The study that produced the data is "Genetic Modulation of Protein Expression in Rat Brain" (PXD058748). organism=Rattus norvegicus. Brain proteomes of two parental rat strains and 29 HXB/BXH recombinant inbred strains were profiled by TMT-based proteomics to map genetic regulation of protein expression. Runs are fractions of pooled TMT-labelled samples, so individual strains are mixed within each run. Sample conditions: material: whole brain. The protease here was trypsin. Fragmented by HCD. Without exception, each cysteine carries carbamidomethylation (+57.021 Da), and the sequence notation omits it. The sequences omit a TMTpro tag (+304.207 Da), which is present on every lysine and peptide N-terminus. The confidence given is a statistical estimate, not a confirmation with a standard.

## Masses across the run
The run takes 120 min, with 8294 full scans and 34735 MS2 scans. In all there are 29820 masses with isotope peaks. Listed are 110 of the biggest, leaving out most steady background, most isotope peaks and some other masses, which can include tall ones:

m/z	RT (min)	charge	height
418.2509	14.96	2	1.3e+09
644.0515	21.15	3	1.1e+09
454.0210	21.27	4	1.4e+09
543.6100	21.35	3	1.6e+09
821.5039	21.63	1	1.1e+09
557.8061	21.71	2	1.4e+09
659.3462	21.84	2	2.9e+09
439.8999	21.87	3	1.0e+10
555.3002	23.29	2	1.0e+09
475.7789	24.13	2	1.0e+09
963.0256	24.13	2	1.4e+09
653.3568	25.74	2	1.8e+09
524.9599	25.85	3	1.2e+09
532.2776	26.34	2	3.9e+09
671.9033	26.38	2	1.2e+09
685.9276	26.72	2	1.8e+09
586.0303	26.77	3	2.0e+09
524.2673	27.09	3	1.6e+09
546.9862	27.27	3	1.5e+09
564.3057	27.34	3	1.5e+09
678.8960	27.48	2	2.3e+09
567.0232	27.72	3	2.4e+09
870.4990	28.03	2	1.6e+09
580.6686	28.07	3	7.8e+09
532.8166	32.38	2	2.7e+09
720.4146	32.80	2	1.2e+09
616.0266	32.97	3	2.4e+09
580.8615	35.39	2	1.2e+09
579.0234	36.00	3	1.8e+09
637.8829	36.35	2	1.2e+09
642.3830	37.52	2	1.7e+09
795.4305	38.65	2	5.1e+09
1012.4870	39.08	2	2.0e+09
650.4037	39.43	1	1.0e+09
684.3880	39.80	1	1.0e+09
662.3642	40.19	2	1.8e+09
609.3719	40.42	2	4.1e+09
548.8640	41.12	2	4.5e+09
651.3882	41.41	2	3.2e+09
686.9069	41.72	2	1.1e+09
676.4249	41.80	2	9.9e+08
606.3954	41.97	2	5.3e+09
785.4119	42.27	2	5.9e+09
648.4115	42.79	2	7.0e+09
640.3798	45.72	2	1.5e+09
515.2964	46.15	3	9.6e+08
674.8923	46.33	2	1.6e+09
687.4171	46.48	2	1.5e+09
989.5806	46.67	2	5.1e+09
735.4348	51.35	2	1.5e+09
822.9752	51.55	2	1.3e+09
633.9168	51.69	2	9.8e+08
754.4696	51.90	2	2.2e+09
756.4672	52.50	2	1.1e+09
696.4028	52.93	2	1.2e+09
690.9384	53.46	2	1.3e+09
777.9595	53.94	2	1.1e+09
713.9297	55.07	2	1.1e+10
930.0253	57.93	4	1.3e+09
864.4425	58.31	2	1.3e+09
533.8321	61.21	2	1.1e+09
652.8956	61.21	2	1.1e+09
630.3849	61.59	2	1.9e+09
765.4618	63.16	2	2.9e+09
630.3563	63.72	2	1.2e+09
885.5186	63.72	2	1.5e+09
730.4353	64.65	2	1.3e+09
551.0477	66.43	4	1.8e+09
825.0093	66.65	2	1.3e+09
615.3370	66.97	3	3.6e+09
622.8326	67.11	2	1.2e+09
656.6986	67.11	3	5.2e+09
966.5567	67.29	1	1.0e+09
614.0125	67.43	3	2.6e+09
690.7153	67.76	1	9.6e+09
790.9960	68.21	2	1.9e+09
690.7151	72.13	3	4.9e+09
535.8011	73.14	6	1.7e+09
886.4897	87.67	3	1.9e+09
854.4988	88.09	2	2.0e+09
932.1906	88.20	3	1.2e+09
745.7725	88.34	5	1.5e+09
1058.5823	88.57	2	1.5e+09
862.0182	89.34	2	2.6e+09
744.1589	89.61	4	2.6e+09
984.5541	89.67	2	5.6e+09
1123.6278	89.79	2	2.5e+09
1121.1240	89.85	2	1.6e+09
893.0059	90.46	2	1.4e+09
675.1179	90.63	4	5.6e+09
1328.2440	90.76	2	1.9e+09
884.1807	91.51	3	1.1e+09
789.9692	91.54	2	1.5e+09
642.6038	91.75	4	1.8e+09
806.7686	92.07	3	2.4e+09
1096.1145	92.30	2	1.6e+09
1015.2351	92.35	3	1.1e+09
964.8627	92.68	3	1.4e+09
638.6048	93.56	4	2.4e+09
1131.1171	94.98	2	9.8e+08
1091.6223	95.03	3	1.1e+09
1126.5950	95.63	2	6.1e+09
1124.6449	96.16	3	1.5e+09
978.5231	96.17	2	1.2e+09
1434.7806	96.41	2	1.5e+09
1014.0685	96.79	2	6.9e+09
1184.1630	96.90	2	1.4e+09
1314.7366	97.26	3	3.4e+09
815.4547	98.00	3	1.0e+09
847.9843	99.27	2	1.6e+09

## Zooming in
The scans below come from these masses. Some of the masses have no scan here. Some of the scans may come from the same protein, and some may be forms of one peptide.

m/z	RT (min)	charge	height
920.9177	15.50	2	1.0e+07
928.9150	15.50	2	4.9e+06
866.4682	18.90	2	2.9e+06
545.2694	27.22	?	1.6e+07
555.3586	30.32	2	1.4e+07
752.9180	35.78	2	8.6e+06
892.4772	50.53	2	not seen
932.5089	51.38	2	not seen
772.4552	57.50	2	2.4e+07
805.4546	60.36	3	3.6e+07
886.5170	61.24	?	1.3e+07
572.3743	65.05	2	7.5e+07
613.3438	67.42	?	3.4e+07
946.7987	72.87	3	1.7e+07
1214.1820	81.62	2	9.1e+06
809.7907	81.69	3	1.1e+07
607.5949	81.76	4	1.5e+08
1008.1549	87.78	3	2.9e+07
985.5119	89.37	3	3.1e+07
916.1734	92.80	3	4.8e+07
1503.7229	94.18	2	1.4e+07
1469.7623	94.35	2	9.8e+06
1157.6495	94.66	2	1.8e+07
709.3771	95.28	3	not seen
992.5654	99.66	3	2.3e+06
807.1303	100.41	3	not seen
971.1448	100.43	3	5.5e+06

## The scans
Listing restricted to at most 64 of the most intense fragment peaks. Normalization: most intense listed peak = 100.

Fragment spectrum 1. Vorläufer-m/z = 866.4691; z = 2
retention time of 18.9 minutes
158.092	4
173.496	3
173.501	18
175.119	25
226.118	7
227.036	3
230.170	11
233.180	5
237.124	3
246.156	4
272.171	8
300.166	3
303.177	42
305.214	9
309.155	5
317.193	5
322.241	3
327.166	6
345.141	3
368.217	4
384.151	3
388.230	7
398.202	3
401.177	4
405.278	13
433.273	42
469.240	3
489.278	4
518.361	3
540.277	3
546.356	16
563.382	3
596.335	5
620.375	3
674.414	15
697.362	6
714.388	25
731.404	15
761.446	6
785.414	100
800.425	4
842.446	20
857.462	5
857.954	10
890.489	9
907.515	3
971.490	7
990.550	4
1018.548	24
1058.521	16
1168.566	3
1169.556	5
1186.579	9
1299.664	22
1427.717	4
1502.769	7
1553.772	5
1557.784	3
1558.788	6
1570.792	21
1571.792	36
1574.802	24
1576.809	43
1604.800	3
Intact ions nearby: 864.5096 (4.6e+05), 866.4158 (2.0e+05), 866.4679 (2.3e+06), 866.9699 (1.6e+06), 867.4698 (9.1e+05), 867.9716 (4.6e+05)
What each peak is:
y1	175.119
y2	246.156
y3	317.193
y4	388.230
y5	489.278
y7	714.388
y8	842.446
y9	971.490
y10	1058.521
y11	1186.579
y12	1299.664
b1	433.273
b2	546.356
b3	674.414
b4	761.446
b5	890.489
b6	1018.548
y1-NH3	158.092
y3-NH3	300.166
y7-NH3	697.362
y11-H2O	1168.566
y11-NH3	1169.556
a1	405.278
a2	518.361
a6	990.550
p-H2O²⁺	857.462
p-NH3²⁺	857.954
int(QP)	226.118
int(PQT-H2O)	309.155
int(PQT)	327.166
int(QSE)	345.141
int(PQTA)	398.202
int(PQTAA)	469.240
int(PQTAAA)	540.277
intact tag	305.214
Top hit: QLQSEQPQTAAAR (prob. 0.99)
From: V-type proton ATPase subunit H (Atp6v1h, A0A8I6ACJ2)

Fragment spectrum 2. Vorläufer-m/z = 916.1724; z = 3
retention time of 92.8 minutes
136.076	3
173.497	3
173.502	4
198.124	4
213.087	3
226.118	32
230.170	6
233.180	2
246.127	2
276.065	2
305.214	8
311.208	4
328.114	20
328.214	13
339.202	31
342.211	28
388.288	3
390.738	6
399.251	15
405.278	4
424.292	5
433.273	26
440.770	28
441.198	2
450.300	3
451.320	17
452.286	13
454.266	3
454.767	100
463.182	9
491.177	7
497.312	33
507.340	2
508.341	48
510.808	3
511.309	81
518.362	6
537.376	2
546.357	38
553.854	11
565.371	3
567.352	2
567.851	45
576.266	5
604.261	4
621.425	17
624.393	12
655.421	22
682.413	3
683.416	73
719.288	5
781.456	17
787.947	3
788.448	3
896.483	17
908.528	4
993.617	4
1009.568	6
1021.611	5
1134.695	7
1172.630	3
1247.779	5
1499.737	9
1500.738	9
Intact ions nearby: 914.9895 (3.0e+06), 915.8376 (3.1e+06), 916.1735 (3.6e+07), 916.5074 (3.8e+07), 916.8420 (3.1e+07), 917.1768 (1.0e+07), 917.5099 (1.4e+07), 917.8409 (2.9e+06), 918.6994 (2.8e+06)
What each peak is:
y1	451.320
y2	508.341
y3	621.425
y4	781.456
y5	896.483
y6	1009.568
y7	1172.630
y10	1499.737
b1	433.273
b2	546.357
b3	683.416
b3²⁺	342.211
b4²⁺	390.738
b5	908.528
b5²⁺	454.767
b6	1021.611
b6²⁺	511.309
b7	1134.695
b7²⁺	567.851
b8	1247.779
b8²⁺	624.393
b11²⁺	787.947
a1	405.278
a2	518.362
a3	655.421
a6	993.617
int(PQ-CO)	198.124
int(PD)	213.087
int(PQ)	226.118
int(DC)	276.065
int(PDD)	328.114
int(PQL)	339.202
int(LPDD)	441.198
int(PQLL)	452.286
int(PDDY)	491.177
int(PQLLL)	565.371
int(PDDYL)	604.261
int(PDDYLD)	719.288
immonium Y	136.076
intact tag	305.214
b11²⁺ M+1	788.448
y10 M+1	1500.738
Top hit: QLHPQLLLPDDYLDCLGK (prob. 0.99)
From: Glypican-1 (Gpc1, A0ABK0L6Z9)

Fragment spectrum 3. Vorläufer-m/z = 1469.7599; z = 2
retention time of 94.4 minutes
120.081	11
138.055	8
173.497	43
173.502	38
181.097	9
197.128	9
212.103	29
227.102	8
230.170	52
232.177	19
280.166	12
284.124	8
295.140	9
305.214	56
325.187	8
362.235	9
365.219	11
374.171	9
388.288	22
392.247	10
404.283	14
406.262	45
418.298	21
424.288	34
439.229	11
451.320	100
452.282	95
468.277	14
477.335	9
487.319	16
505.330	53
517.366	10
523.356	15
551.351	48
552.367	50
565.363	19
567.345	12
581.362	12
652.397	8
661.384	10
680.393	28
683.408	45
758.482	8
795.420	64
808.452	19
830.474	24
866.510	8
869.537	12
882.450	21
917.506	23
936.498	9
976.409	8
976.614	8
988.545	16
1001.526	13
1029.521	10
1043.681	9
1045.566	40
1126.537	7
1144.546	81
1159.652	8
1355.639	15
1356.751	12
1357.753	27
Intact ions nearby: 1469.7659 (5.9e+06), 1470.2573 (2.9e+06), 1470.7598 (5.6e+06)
What each peak is:
y1	451.320
y2	552.367
y3	683.408
y4	830.474
y5	917.506
y6	988.545
y7	1045.566
y10	1356.751
b1	452.282
b2	551.351
b3	680.393
b4	795.420
b5	882.450
b6	1029.521
b7	1144.546
b9	1355.639
b7-H2O	1126.537
a1	424.288
a2	523.356
a3	652.397
a6	1001.526
int(PN)	212.103
int(PNI)	325.187
int(PNIN)	439.229
immonium F	120.081
intact tag	305.214
Top hit: FVEDSFDPNINPTIGASFMTK (prob. 0.99)
From: RAB22A, member RAS oncogene family (Predicted), isoform CRA_b (Rab22a, A0A9K3Y893)

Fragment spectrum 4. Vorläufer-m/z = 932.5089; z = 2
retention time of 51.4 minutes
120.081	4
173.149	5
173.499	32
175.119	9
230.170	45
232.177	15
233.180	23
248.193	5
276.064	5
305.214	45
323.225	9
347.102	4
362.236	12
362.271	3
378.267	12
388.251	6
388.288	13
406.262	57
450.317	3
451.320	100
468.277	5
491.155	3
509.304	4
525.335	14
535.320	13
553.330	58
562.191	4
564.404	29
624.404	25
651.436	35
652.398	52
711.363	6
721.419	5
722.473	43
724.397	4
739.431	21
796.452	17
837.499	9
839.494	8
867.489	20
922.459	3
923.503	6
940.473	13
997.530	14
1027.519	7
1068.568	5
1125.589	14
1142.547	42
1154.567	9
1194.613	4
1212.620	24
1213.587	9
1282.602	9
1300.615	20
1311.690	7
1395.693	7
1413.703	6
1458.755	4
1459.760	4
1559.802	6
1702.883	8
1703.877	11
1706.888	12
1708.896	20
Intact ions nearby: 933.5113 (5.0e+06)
What each peak is:
y1	451.320
y2	564.404
y3	651.436
y4	722.473
y5	837.499
y6	997.530
y7	1068.568
y8	1125.589
y9	1212.620
y10	1311.690
y11	1458.755
b1	406.262
b2	553.330
b3	652.398
b4	739.431
b5	796.452
b6	867.489
b7	1027.519
b8	1142.547
b9	1213.587
b10	1300.615
b11	1413.703
y9-H2O	1194.613
b2-H2O	535.320
b4-H2O	721.419
b10-H2O	1282.602
b11-H2O	1395.693
a1	378.267
a2	525.335
a3	624.404
a6	839.494
p-H2O²⁺	923.503
int(CD)	276.064
int(ACD)	347.102
immonium F	120.081
intact tag	305.214
y11 M+1	1459.760
Top hit: TFVSGACDASIK (prob. 0.99)
From: Guanine nucleotide-binding protein G(I)/G(S)/G(T) subunit beta-2 (Gnb2, P54313)
Probably mixed in: YQDVDSETFISTR (2+, m/z 932.96): y1 175.119, b3 711.363, y6 724.397, y8 940.473, y10 1154.567

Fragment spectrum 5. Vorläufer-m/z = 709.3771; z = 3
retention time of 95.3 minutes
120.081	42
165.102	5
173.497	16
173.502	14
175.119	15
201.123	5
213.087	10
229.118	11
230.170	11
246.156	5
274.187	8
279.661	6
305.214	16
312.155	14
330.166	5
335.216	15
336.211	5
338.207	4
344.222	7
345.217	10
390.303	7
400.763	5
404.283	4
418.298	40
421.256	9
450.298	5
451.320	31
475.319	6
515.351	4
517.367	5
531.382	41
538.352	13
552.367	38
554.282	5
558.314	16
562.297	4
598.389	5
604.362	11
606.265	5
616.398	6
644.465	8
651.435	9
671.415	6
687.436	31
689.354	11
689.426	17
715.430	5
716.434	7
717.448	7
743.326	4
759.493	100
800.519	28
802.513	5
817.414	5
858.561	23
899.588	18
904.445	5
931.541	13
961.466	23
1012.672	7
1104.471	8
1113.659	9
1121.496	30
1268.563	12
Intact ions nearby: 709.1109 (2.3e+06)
What each peak is:
y1	175.119
y2	274.187
y3	421.256
y4	558.314
y4²⁺	279.661
y5	689.354
y6	817.414
y7	904.445
y8	961.466
y9	1121.496
y10	1268.563
b1	418.298
b2	531.382
b3	644.465
b4	759.493
b5	858.561
y9-NH3	1104.471
a1	390.303
int(LD-CO)	201.123
int(LD)	229.118
immonium F	120.081
intact tag	305.214
Top hit: LILDVFCGSQMHFVR (prob. 0.99)
From: Glucose-6-phosphate 1-dehydrogenase (G6pdx, P05370)

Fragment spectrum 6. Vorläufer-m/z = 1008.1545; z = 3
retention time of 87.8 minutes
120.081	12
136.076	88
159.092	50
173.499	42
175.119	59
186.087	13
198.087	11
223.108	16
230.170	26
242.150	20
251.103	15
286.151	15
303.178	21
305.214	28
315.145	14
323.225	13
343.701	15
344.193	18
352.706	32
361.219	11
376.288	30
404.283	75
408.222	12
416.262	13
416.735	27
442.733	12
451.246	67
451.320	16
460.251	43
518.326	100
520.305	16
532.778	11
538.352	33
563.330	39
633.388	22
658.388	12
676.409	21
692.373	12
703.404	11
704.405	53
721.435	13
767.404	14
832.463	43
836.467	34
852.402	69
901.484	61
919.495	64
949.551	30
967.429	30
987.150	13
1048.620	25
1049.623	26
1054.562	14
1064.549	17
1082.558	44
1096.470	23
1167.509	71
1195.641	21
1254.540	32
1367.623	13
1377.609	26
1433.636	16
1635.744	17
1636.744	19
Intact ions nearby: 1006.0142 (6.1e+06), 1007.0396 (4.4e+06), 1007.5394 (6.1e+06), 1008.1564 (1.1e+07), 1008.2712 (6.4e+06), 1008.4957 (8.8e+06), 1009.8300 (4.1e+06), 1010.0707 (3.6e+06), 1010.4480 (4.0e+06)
What each peak is:
y1	175.119
y2	303.178
y3	416.262
y4	563.330
y5	692.373
y6	852.402
y7	967.429
y8	1096.470
y9	1167.509
y10	1254.540
y11	1367.623
b1	404.283
b2	518.326
b3	704.405
b4	832.463
b5	919.495
b6	1082.558
b7	1195.641
y2-NH3	286.151
y14-CH4SO	1635.744
b5-H2O	901.484
b6-H2O	1064.549
a1	376.288
a3	676.409
a6	1054.562
int(QG)	186.087
int(SY-CO)	223.108
int(LQ)	242.150
int(SY)	251.103
int(WQ)	315.145
immonium F	120.081
immonium Y	136.076
immonium W	159.092
intact tag	305.214
y14-CH4SO M+1	1636.744
Top hit: VNWQSYLQGQM[Oxidation]ISAEDCEFIQR (prob. 0.90)
From: V-type proton ATPase subunit H (Atp6v1h, A0A8I6ACJ2)

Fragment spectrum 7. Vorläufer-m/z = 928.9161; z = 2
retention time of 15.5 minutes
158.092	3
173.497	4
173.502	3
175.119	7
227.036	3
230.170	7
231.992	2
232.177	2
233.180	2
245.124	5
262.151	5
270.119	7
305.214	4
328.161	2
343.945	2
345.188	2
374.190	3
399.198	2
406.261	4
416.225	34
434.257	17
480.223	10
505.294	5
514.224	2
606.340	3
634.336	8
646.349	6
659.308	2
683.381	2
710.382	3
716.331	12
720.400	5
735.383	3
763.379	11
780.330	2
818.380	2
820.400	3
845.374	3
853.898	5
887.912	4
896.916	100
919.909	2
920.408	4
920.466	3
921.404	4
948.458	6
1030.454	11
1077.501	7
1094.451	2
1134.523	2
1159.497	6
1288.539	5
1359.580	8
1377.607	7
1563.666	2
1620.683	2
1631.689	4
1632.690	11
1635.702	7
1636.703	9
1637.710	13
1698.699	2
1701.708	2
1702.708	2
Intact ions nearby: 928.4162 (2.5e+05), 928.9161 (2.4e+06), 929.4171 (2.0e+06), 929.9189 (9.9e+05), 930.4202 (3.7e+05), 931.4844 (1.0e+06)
What each peak is:
y1	175.119
y2	262.151
y4	480.223
y7	780.330
y10	1094.451
b1	434.257
b2	505.294
b3	634.336
b4	763.379
b5	820.400
b6	948.458
b7	1077.501
b8	1134.523
b10	1377.607
y1-NH3	158.092
y2-NH3	245.124
y3-CH4SO	345.188
y4-CH4SO	416.225
y6-CH4SO	659.308
y7-CH4SO	716.331
y8-CH4SO	845.374
y10-CH4SO	1030.454
y11-CH4SO	1159.497
y12-CH4SO	1288.539
y13-CH4SO	1359.580
a1	406.261
a3	606.340
a4	735.383
a6	920.466
p-CH4SO²⁺	896.916
p-H2O²⁺	919.909
p-NH3²⁺	920.408
intact tag	305.214
Top hit: EAEEGQEGQDAM[Oxidation]SR (prob. 0.99)
From: Protein unc-13 homolog A (Unc13a, Q62768)

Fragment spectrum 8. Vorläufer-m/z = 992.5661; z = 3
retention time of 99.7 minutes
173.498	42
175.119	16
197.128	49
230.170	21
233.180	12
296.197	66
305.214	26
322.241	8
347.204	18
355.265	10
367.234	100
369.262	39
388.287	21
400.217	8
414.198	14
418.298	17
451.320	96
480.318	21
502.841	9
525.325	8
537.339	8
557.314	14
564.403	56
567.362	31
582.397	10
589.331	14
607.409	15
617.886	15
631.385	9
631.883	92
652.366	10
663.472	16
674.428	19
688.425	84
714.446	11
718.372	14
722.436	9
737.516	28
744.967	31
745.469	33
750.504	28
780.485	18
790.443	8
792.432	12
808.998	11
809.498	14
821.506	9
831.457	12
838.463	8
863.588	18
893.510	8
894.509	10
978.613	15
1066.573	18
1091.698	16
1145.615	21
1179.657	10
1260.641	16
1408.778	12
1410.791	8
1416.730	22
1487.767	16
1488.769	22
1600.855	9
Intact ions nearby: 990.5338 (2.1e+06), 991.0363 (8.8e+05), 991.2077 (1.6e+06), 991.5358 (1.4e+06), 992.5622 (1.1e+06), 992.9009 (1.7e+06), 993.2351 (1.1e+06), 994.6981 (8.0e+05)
What each peak is:
y1	175.119
y3	347.204
y5	589.331
y6	718.372
y7	831.457
y10	1145.615
y11	1260.641
y13	1416.730
y14	1487.767
y15	1600.855
b1	737.516
b1²⁺	369.262
b4²⁺	502.841
b5²⁺	567.362
b6²⁺	631.883
b7²⁺	688.425
b8²⁺	744.967
b9²⁺	780.485
b10²⁺	808.998
a3	863.588
intact tag	305.214
b8²⁺ M+1	745.469
b10²⁺ M+1	809.498
y14 M+1	1488.769
Top hit: KPGLEELLAGVDSNLLELEATR (prob. 0.99)
From: E3 ubiquitin-protein ligase TRIM56 (Trim56, A6J044)

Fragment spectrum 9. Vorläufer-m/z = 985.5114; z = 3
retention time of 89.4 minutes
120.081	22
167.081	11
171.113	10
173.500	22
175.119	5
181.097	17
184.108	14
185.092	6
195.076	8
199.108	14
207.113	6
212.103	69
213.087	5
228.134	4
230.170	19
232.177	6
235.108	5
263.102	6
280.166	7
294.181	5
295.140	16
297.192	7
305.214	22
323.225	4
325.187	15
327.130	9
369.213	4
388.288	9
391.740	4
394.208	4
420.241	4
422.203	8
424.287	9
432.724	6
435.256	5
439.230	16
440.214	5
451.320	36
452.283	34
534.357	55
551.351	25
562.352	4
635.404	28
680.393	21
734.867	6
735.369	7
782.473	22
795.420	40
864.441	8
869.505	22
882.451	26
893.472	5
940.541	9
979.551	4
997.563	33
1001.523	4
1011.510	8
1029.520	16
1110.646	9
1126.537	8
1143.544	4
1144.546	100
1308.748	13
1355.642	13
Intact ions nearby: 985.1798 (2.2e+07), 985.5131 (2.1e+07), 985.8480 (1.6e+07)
Compared with scan 3, this peptide measures about 16.01 Da heavier. Recurring here: scan 3's b2, b3, b4, b5, b6, b7, b9 and y1.
What each peak is:
y1	451.320
b1	452.283
b2	551.351
b3	680.393
b4	795.420
b5	882.451
b6	1029.520
b7	1144.546
b9	1355.642
y2-H2O	534.357
y3-CH4SO	635.404
y4-CH4SO	782.473
y5-CH4SO	869.505
y6-CH4SO	940.541
y7-CH4SO	997.563
y8-CH4SO	1110.646
y10-CH4SO	1308.748
b5-H2O	864.441
b6-H2O	1011.510
b7-H2O	1126.537
a1	424.287
a6	1001.523
int(IG)	171.113
int(PT-H2O)	181.097
int(PN-CO)	184.108
int(DP-CO)	185.092
int(PT)	199.108
int(SF-CO)	207.113
int(PN)	212.103
int(DP)	213.087
int(NI)	228.134
int(SF)	235.108
int(FD)	263.102
int(PNI)	325.187
int(DPN)	327.130
int(PTIG)	369.213
int(PNIN)	439.230
int(DPNI)	440.214
immonium F	120.081
intact tag	305.214
Top hit: FVEDSFDPNINPTIGASFM[Oxidation]TK (prob. 0.90)
From: RAB22A, member RAS oncogene family (Predicted), isoform CRA_b (Rab22a, A0A9K3Y893)

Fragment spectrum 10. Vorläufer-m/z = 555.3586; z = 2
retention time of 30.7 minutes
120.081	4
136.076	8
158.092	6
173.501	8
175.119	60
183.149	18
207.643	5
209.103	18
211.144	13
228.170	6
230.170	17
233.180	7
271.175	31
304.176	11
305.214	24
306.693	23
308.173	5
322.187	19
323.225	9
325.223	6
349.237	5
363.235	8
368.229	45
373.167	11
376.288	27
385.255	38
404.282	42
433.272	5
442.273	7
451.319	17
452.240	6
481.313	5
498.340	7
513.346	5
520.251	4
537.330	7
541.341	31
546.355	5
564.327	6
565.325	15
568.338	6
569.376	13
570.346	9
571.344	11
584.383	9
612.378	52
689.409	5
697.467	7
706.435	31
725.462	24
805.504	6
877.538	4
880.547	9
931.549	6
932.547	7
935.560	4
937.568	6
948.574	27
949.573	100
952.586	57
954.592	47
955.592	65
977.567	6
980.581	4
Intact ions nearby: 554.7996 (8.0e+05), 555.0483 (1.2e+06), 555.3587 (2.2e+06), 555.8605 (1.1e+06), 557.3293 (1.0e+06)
What each peak is:
y1	175.119
y3	385.255
y4	498.340
y5	569.376
y6	706.435
b1	404.282
b2	541.341
b3	612.378
b4	725.462
b4²⁺	363.235
y1-NH3	158.092
y2-NH3	271.175
y3-NH3	368.229
y4-NH3	481.313
y6-NH3	689.409
a1	376.288
a2	513.346
a3	584.383
a4	697.467
p-H2O²⁺	546.355
int(IP-CO)	183.149
int(HA)	209.103
int(IP)	211.144
int(HAI)	322.187
intact tag	305.214
Top hit: VHAIPLR (prob. 0.98)
From: Guanine nucleotide-binding protein G(I)/G(S)/G(T) subunit beta-2 (Gnb2, P54313) (or a close relative)

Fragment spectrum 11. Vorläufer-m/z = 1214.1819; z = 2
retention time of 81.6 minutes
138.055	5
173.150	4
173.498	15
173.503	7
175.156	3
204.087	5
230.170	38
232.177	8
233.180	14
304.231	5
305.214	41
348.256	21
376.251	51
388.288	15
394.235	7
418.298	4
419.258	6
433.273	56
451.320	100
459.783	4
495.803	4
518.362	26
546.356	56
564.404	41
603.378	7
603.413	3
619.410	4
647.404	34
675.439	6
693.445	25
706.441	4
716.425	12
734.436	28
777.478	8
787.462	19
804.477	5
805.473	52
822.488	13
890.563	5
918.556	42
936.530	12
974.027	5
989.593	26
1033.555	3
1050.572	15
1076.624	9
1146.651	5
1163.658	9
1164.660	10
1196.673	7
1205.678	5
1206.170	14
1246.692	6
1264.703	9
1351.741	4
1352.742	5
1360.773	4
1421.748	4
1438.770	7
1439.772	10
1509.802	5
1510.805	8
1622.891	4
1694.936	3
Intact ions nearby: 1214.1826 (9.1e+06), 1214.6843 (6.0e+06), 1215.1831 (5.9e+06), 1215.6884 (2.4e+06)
What each peak is:
y1	451.320
y2	564.404
y3	693.445
y4	822.488
y5	936.530
y6	1050.572
y9	1351.741
y10	1438.770
y11	1509.802
y12	1622.891
b1	376.251
b2	433.273
b3	546.356
b4	647.404
b5	734.436
b6	805.473
b7	918.556
b8	989.593
b9	1076.624
b10	1163.658
b11	1264.703
y3-H2O	675.439
y4-H2O	804.477
y6-NH3	1033.555
y10-NH3	1421.748
b5-H2O	716.425
b6-H2O	787.462
b11-H2O	1246.692
a1	348.256
a3	518.362
a4	619.410
a5	706.441
a6	777.478
a7	890.563
p-NH3²⁺	1205.678
intact tag	305.214
b10 M+1	1164.660
y9 M+1	1352.742
y10 M+1	1439.772
y11 M+1	1510.805
Top hit: AGITSALASSTLNNEELK (prob. 0.99)
From: Protein unc-13 homolog A (Unc13a, Q62768)

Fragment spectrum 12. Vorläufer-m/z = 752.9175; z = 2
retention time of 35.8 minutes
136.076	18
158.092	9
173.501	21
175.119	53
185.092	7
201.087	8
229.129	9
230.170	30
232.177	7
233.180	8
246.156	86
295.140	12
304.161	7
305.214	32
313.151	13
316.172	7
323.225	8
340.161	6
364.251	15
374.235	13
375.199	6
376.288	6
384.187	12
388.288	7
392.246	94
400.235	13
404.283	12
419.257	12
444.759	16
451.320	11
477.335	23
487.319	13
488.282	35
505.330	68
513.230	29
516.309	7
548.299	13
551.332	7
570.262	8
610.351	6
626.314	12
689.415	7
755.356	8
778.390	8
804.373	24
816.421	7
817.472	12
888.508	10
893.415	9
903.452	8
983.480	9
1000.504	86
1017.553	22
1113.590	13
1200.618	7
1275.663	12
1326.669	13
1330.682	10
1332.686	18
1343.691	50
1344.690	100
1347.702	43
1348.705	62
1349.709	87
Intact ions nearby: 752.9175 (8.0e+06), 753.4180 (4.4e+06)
What each peak is:
y1	175.119
y2	246.156
y3	375.199
y4	488.282
y7	816.421
y8	903.452
y9	1000.504
y10	1113.590
b1	392.246
b2	505.330
b4	689.415
b5	817.472
b6	888.508
b7	1017.553
y1-NH3	158.092
y2-NH3	229.129
y9-NH3	983.480
b2-H2O	487.319
a1	364.251
a2	477.335
int(PS)	185.092
int(AE)	201.087
int(PSQ-H2O)	295.140
int(PSQ)	313.151
int(PSQA)	384.187
int(PSQAE)	513.230
int(PSQAEI)	626.314
intact tag	305.214
Top hit: SIPSQAEIEAR (prob. 0.99)
From: Zinc finger FYVE-type containing 19 (Zfyve19, A0A8I6GL48)

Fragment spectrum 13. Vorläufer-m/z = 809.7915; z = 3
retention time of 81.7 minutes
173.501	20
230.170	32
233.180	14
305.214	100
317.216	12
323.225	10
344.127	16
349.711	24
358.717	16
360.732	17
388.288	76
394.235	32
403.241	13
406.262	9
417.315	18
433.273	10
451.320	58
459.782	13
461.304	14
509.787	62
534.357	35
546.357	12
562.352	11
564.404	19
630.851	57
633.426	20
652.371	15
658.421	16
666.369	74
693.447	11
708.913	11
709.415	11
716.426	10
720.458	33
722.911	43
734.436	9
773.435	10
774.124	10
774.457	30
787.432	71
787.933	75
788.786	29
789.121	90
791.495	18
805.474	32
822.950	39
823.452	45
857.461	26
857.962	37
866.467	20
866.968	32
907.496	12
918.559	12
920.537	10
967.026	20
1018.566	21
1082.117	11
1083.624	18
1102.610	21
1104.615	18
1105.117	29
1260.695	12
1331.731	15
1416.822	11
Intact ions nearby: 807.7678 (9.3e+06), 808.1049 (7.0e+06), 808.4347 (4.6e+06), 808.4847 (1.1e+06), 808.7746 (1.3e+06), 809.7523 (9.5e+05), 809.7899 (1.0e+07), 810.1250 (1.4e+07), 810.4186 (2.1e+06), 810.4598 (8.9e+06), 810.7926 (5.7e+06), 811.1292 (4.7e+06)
The same neutral mass as scan 11, in a different charge state and at about the same time. Recurring here: scan 11's b2, b3, b5, b6, b7, y1, y2 and y3.
What each peak is:
y1	451.320
y2	564.404
y3	693.447
b2	433.273
b3	546.357
b5	734.436
b6	805.474
b7	918.559
b5-H2O	716.426
intact tag	305.214
Top hit: AGITSALASSTLNNEELK (prob. 0.90)
From: Protein unc-13 homolog A (Unc13a, Q62768)

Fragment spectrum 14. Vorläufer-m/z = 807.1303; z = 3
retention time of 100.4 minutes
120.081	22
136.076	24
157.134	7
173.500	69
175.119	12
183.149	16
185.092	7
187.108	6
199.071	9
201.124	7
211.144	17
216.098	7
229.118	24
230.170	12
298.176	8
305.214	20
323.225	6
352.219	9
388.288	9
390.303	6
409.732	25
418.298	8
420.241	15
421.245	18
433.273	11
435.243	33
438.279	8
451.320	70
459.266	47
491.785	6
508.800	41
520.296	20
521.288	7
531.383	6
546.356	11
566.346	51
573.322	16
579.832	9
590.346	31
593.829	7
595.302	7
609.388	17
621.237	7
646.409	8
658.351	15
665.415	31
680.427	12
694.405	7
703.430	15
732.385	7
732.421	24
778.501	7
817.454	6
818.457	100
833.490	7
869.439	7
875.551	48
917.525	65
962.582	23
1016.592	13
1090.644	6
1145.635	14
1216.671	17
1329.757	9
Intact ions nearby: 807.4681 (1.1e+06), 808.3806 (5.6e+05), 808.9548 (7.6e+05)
What each peak is:
y1	451.320
y2	566.346
y3	665.415
y4	778.501
y5	875.551
y5²⁺	438.279
y6	962.582
y7	1090.644
b1	420.241
b3	590.346
b4	703.430
b5	818.457
b6	917.525
b7	1016.592
b8	1145.635
b9	1216.671
b10	1329.757
int(PL-CO)	183.149
int(SP)	185.092
int(LD-CO)	201.124
int(PL)	211.144
int(QS)	216.098
int(LD)	229.118
int(SPL)	298.176
intact tag	305.214
Top hit: DGLLDVVEALQSPLVDK (prob. 0.90)
From: Acyl-coenzyme A thioesterase 2, mitochondrial (Acot2, O55171)

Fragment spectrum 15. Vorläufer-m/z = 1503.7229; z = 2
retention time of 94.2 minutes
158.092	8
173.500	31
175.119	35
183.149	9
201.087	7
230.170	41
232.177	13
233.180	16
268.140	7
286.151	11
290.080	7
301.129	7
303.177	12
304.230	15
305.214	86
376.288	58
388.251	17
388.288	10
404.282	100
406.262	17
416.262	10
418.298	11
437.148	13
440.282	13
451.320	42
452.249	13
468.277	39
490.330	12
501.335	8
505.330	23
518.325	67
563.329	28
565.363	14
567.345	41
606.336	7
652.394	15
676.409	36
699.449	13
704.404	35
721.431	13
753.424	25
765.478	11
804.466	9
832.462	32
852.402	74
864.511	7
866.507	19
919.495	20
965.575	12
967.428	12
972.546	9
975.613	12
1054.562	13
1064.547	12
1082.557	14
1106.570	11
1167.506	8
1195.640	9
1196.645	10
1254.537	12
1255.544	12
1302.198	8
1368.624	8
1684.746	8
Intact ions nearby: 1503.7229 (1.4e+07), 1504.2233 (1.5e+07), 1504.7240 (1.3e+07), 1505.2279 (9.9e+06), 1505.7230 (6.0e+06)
Relative to scan 6, this peptide measures about 16.01 Da lighter. Shared peaks include that scan's y1, y2, y3, y4, y6, y7, y9 and y10.
What each peak is:
y1	175.119
y2	303.177
y3	416.262
y4	563.329
y6	852.402
y7	967.428
y9	1167.506
y10	1254.537
b1	404.282
b2	518.325
b3	704.404
b4	832.462
b5	919.495
b6	1082.557
b7	1195.640
y1-NH3	158.092
y2-NH3	286.151
b6-H2O	1064.547
a1	376.288
a2	490.330
a3	676.409
a4	804.466
a6	1054.562
int(AE)	201.087
int(CE)	290.080
int(NW)	301.129
int(CEF)	437.148
intact tag	305.214
b7 M+1	1196.645
y10 M+1	1255.544
Top hit: VNWQSYLQGQMISAEDCEFIQR (prob. 0.99)
From: V-type proton ATPase subunit H (Atp6v1h, A0A8I6ACJ2)

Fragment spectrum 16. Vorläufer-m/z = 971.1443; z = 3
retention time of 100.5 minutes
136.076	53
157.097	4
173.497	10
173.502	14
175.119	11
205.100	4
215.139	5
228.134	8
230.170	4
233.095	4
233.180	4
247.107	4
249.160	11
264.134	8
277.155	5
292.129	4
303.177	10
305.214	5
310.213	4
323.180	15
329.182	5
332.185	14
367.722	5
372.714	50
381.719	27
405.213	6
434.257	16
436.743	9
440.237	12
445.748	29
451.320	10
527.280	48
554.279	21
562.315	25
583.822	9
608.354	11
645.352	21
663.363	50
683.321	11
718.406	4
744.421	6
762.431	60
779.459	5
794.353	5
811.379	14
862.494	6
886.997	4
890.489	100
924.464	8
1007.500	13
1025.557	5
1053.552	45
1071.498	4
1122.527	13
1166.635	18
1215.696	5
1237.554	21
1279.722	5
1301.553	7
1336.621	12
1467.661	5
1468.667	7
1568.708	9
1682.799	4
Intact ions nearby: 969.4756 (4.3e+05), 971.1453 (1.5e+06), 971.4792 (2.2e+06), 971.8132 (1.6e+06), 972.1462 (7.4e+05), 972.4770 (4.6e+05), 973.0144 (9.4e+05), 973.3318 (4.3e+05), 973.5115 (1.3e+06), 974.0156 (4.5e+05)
What each peak is:
y1	175.119
y2	303.177
y3	440.237
y4	554.279
y5	683.321
y6	811.379
y7	924.464
y8	1071.498
y10	1301.553
b1	434.257
b2	562.315
b3	663.363
b4	762.431
b5	890.489
b6	1053.552
b7	1166.635
b8	1279.722
y6-NH3	794.353
y8-CH4SO	1007.500
y9-CH4SO	1122.527
y10-CH4SO	1237.554
y11-CH4SO	1336.621
y12-CH4SO	1467.661
y13-CH4SO	1568.708
b3-H2O	645.352
b4-H2O	744.421
a5	862.494
a6	1025.557
int(TM-CO)	205.100
int(LT)	215.139
int(VQ)	228.134
int(TM)	233.095
int(YI-CO)	249.160
int(QY-CO)	264.134
int(YI)	277.155
int(QY)	292.129
int(QTV)	329.182
int(QYI)	405.213
immonium Y	136.076
intact tag	305.214
y12-CH4SO M+1	1468.667
Top hit: EQTVQYILTMVDDM[Oxidation]LQENHQR (prob. 0.99)
From: V-type proton ATPase subunit H (Atp6v1h, A0A8I6ACJ2)

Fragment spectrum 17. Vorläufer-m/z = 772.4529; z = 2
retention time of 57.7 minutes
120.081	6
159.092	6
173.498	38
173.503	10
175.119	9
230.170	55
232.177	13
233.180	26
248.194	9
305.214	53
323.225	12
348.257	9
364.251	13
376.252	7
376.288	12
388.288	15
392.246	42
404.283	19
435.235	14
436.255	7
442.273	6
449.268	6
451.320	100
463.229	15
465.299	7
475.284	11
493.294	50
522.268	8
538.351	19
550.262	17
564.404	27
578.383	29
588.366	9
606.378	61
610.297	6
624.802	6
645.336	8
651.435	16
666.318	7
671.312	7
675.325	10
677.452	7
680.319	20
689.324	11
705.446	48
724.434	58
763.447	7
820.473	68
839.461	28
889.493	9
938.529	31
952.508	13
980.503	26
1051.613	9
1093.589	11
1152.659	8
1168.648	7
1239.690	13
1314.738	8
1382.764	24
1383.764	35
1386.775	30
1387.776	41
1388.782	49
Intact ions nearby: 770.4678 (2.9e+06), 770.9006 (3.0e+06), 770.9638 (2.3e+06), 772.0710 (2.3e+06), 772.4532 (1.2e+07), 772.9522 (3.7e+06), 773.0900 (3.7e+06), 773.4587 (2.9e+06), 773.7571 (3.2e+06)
What each peak is:
y1	451.320
y2	564.404
y3	724.434
y4	839.461
y5	938.529
y6	1051.613
y7	1152.659
b1	392.246
b2	493.294
b3	606.378
b4	705.446
b5	820.473
b6	980.503
b7	1093.589
b2-H2O	475.284
b3-H2O	588.366
a1	364.251
a2	465.299
a3	578.383
a4	677.452
a6	952.508
p-H2O²⁺	763.447
intact tag	305.214
Top hit: STIVDCLK (prob. 0.99)
From: AP-1 complex subunit gamma (Ap1g1, A0A8I5Y697)

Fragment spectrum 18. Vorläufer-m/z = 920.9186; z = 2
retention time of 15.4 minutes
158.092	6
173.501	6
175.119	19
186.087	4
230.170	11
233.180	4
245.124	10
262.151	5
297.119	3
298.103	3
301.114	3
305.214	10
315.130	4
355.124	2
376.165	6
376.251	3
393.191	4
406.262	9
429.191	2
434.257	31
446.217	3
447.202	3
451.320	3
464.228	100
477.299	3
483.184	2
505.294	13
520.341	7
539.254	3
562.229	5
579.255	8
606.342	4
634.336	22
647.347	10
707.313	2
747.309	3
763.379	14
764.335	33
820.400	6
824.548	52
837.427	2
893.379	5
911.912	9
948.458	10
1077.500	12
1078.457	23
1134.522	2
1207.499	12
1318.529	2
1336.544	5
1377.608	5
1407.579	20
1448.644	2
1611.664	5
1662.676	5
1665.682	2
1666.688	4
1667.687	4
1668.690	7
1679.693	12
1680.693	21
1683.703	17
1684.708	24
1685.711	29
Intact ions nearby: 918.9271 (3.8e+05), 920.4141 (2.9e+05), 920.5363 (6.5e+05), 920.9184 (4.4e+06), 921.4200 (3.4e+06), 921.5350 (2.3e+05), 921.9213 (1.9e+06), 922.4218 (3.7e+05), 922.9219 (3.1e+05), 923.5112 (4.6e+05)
Relative to scan 7, this peptide measures about 16.00 Da lighter. The peaks in common include scan 7's b4, b5, b6, b7, b8, b10, y1 and y2. Moved by the same mass: that scan's y4 to 464.228, y7 to 764.335, y10 to 1078.457.
What each peak is:
y1	175.119
y2	262.151
y3	393.191
y4	464.228
y5	579.255
y6	707.313
y7	764.335
y8	893.379
y10	1078.457
y11	1207.499
y12	1336.544
y13	1407.579
b1	434.257
b2	505.294
b3	634.336
b4	763.379
b5	820.400
b6	948.458
b7	1077.500
b8	1134.522
b10	1377.608
b11	1448.644
y1-NH3	158.092
y2-NH3	245.124
y3-NH3	376.165
y4-H2O	446.217
y4-NH3	447.202
y5-NH3	562.229
y7-NH3	747.309
y12-H2O	1318.529
a1	406.262
a2	477.299
a3	606.342
p-H2O²⁺	911.912
int(GQ)	186.087
int(EGQ-H2O)	297.119
int(GQD)	301.114
int(EGQ)	315.130
intact tag	305.214
Top hit: EAEEGQEGQDAMSR (prob. 0.99)
From: Protein unc-13 homolog A (Unc13a, Q62768)

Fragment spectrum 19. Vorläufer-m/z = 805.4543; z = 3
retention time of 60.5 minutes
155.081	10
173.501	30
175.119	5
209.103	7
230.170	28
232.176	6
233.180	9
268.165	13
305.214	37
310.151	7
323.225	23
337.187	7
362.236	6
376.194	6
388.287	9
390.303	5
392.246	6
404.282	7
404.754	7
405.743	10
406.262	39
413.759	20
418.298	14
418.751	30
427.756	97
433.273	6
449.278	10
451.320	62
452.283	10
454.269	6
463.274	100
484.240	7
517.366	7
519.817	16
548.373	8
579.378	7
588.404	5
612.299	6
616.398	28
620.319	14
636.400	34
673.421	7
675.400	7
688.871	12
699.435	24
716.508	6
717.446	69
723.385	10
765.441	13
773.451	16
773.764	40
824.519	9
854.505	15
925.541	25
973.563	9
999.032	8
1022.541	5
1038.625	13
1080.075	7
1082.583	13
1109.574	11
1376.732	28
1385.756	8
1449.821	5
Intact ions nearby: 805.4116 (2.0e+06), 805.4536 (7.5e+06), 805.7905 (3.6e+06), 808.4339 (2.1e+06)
What each peak is:
y1	451.320
y2	579.378
y3	636.400
y4	765.441
y6	1022.541
y7	1109.574
y10	1376.732
y10²⁺	688.871
b1	406.262
b3	616.398
b4	717.446
b5	854.505
b5²⁺	427.756
b6	925.541
b6²⁺	463.274
b7	1038.625
b7²⁺	519.817
b4-H2O	699.435
b5-H2O²⁺	418.751
b6-H2O²⁺	454.269
a3	588.404
int(PG)	155.081
int(HA)	209.103
int(LPG)	268.165
int(THA)	310.151
int(PGLSE)	484.240
int(PGLSEQ)	612.299
intact tag	305.214
Top hit: TPLTHALPGLSEQEGQK (prob. 0.99)
From: Glypican-1 (Gpc1, A0ABK0L6Z9)

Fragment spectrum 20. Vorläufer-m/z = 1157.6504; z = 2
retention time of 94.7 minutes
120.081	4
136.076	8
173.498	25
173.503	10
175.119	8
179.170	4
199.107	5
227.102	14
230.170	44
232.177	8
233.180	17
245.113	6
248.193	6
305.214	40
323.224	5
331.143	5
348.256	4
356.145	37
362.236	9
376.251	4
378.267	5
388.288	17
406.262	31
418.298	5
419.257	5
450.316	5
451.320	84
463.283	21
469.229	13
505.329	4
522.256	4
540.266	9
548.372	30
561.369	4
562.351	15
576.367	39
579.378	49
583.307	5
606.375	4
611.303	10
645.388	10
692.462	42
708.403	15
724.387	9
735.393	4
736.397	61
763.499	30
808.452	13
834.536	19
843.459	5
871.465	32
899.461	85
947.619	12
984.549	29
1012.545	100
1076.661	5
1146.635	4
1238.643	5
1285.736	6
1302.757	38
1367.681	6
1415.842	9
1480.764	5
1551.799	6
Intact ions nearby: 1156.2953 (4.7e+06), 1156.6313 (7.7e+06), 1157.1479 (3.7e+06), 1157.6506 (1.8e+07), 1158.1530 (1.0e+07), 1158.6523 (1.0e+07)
What each peak is:
y1	451.320
y2	579.378
y3	692.462
y4	763.499
y5	834.536
y6	947.619
y7	1076.661
y9	1302.757
y10	1415.842
b1	406.262
b2	463.283
b3	576.367
b4	736.397
b5	899.461
b6	1012.545
b8	1238.643
b9	1367.681
b10	1480.764
b11	1551.799
y2-H2O	561.369
y2-NH3	562.351
y9-NH3	1285.736
a1	378.267
a3	548.372
a4	708.403
a5	871.465
a6	984.549
int(PE-CO)	199.107
int(PE)	227.102
int(GLC)	331.143
int(PEE)	356.145
int(LPEE)	469.229
int(PEELA)	540.266
int(PEELAA)	611.303
immonium Y	136.076
intact tag	305.214
Top hit: TGLCYLPEELAALQK (prob. 0.99)
From: Protein flightless-1 homolog (Flii, Q5RKI5)

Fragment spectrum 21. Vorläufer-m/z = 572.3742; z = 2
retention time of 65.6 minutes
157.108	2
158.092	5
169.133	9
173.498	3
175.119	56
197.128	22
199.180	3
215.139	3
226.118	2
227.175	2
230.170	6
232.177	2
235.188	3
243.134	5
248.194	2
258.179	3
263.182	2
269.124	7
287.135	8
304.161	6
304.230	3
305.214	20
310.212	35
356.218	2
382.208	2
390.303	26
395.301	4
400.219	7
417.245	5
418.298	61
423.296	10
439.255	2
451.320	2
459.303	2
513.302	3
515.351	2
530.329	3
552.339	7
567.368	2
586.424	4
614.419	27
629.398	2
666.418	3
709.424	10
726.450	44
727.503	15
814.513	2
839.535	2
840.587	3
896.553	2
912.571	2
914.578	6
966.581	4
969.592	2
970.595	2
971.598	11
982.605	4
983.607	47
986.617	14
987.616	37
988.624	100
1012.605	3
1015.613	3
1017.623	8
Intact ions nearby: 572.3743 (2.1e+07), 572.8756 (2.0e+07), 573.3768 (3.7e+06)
What each peak is:
y1	175.119
y2	304.161
y3	417.245
y4	530.329
y5	629.398
y6	726.450
b1	418.298
b2	515.351
b3	614.419
b4	727.503
b5	840.587
y1-H2O	157.108
y1-NH3	158.092
y2-NH3	287.135
y3-NH3	400.219
y4-NH3	513.302
y6-NH3	709.424
a1	390.303
a3	586.424
int(PV-CO)	169.133
int(PV)	197.128
int(II-CO)	199.180
int(IE-CO)	215.139
int(II)	227.175
int(IE)	243.134
int(PVI)	310.212
int(IIE)	356.218
int(PVII)	423.296
int(PVIIE)	552.339
intact tag	305.214
Top hit: IPVIIER (prob. 0.99)
From: Microtubule-associated protein 1 light chain 3 alpha (Map1lc3a, Q6XVN8) (or a close relative)

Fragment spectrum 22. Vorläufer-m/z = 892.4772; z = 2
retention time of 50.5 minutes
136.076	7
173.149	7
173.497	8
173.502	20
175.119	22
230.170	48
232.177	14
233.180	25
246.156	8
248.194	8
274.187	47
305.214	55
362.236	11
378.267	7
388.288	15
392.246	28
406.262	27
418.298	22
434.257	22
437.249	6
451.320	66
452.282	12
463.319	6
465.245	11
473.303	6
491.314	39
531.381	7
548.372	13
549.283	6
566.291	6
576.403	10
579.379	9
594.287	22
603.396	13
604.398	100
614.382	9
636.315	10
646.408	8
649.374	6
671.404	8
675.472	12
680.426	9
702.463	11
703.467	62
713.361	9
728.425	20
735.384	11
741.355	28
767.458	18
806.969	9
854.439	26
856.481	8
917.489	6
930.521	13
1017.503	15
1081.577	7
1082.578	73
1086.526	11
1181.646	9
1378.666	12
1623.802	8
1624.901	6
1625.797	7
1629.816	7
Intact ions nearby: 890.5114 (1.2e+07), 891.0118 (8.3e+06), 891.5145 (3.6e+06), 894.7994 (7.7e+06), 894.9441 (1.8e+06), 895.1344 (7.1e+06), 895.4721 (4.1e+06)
What each peak is:
y1	451.320
y2	579.379
y3	680.426
y4	767.458
y5	930.521
b1	465.245
b2	594.287
b3	741.355
b4	854.439
b5	1017.503
b6-H2O	1086.526
a1	437.249
a2	566.291
a3	713.361
immonium Y	136.076
intact tag	305.214
Top hit: CEFIYSTQK (prob. 0.99)
From: Tomoregulin-1 (Tmeff1, Q9QYV1)

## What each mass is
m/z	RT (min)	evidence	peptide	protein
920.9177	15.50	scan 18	EAEEGQEGQDAMSR	Unc13a
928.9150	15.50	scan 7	EAEEGQEGQDAM[Oxidation]SR	Unc13a
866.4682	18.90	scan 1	QLQSEQPQTAAAR	Atp6v1h
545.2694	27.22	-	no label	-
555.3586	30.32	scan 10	VHAIPLR	Gnb2 (or a close relative)
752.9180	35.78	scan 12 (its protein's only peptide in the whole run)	SIPSQAEIEAR	Zfyve19 (rests on one peptide)
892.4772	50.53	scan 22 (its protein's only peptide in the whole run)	CEFIYSTQK	Tmeff1 (rests on one peptide)
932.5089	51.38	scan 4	TFVSGACDASIK	Gnb2
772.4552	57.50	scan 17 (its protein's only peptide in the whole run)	STIVDCLK	Ap1g1 (rests on one peptide)
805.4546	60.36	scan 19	TPLTHALPGLSEQEGQK	Gpc1
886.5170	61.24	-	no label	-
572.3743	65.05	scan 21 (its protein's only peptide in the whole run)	IPVIIER	Map1lc3a (or a close relative) (rests on one peptide)
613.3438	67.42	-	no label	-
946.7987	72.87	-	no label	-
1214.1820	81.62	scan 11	AGITSALASSTLNNEELK	Unc13a
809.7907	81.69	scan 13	AGITSALASSTLNNEELK	Unc13a
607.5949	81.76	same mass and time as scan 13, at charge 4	AGITSALASSTLNNEELK	Unc13a
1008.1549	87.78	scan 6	VNWQSYLQGQM[Oxidation]ISAEDCEFIQR	Atp6v1h
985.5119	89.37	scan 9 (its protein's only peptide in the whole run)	FVEDSFDPNINPTIGASFM[Oxidation]TK	Rab22a (rests on one peptide)
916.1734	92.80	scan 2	QLHPQLLLPDDYLDCLGK	Gpc1
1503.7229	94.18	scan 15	VNWQSYLQGQMISAEDCEFIQR	Atp6v1h
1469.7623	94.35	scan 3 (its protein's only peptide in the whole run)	FVEDSFDPNINPTIGASFMTK	Rab22a (rests on one peptide)
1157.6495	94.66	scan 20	TGLCYLPEELAALQK	Flii
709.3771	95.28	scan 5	LILDVFCGSQMHFVR	G6pdx
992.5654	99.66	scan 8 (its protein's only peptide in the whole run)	KPGLEELLAGVDSNLLELEATR	Trim56 (rests on one peptide)
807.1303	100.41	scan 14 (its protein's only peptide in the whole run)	DGLLDVVEALQSPLVDK	Acot2 (rests on one peptide)
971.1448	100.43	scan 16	EQTVQYILTMVDDM[Oxidation]LQENHQR	Atp6v1h

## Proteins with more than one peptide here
- Scans 1, 6, 15 and 16: 3 peptides of V-type proton ATPase subunit H (Atp6v1h, A0A8I6ACJ2). These scans cover residues 31-52, 87-107 and 472-484 of its 485 residues.
- Scans 2 and 19: 2 peptides of Glypican-1 (Gpc1, A0ABK0L6Z9). These scans cover residues 177-194 and 512-528 of its 567 residues.
- Scans 4 and 10: 2 peptides of Guanine nucleotide-binding protein G(I)/G(S)/G(T) subunit beta-2 (Gnb2, P54313). These scans cover residues 90-96 and 198-209 of its 340 residues. 1 of the peptides could also come from a close relative.
- Scans 7, 11, 13 and 18: 2 peptides of Protein unc-13 homolog A (Unc13a, Q62768). These scans cover residues 446-459 and 529-546 of its 1735 residues.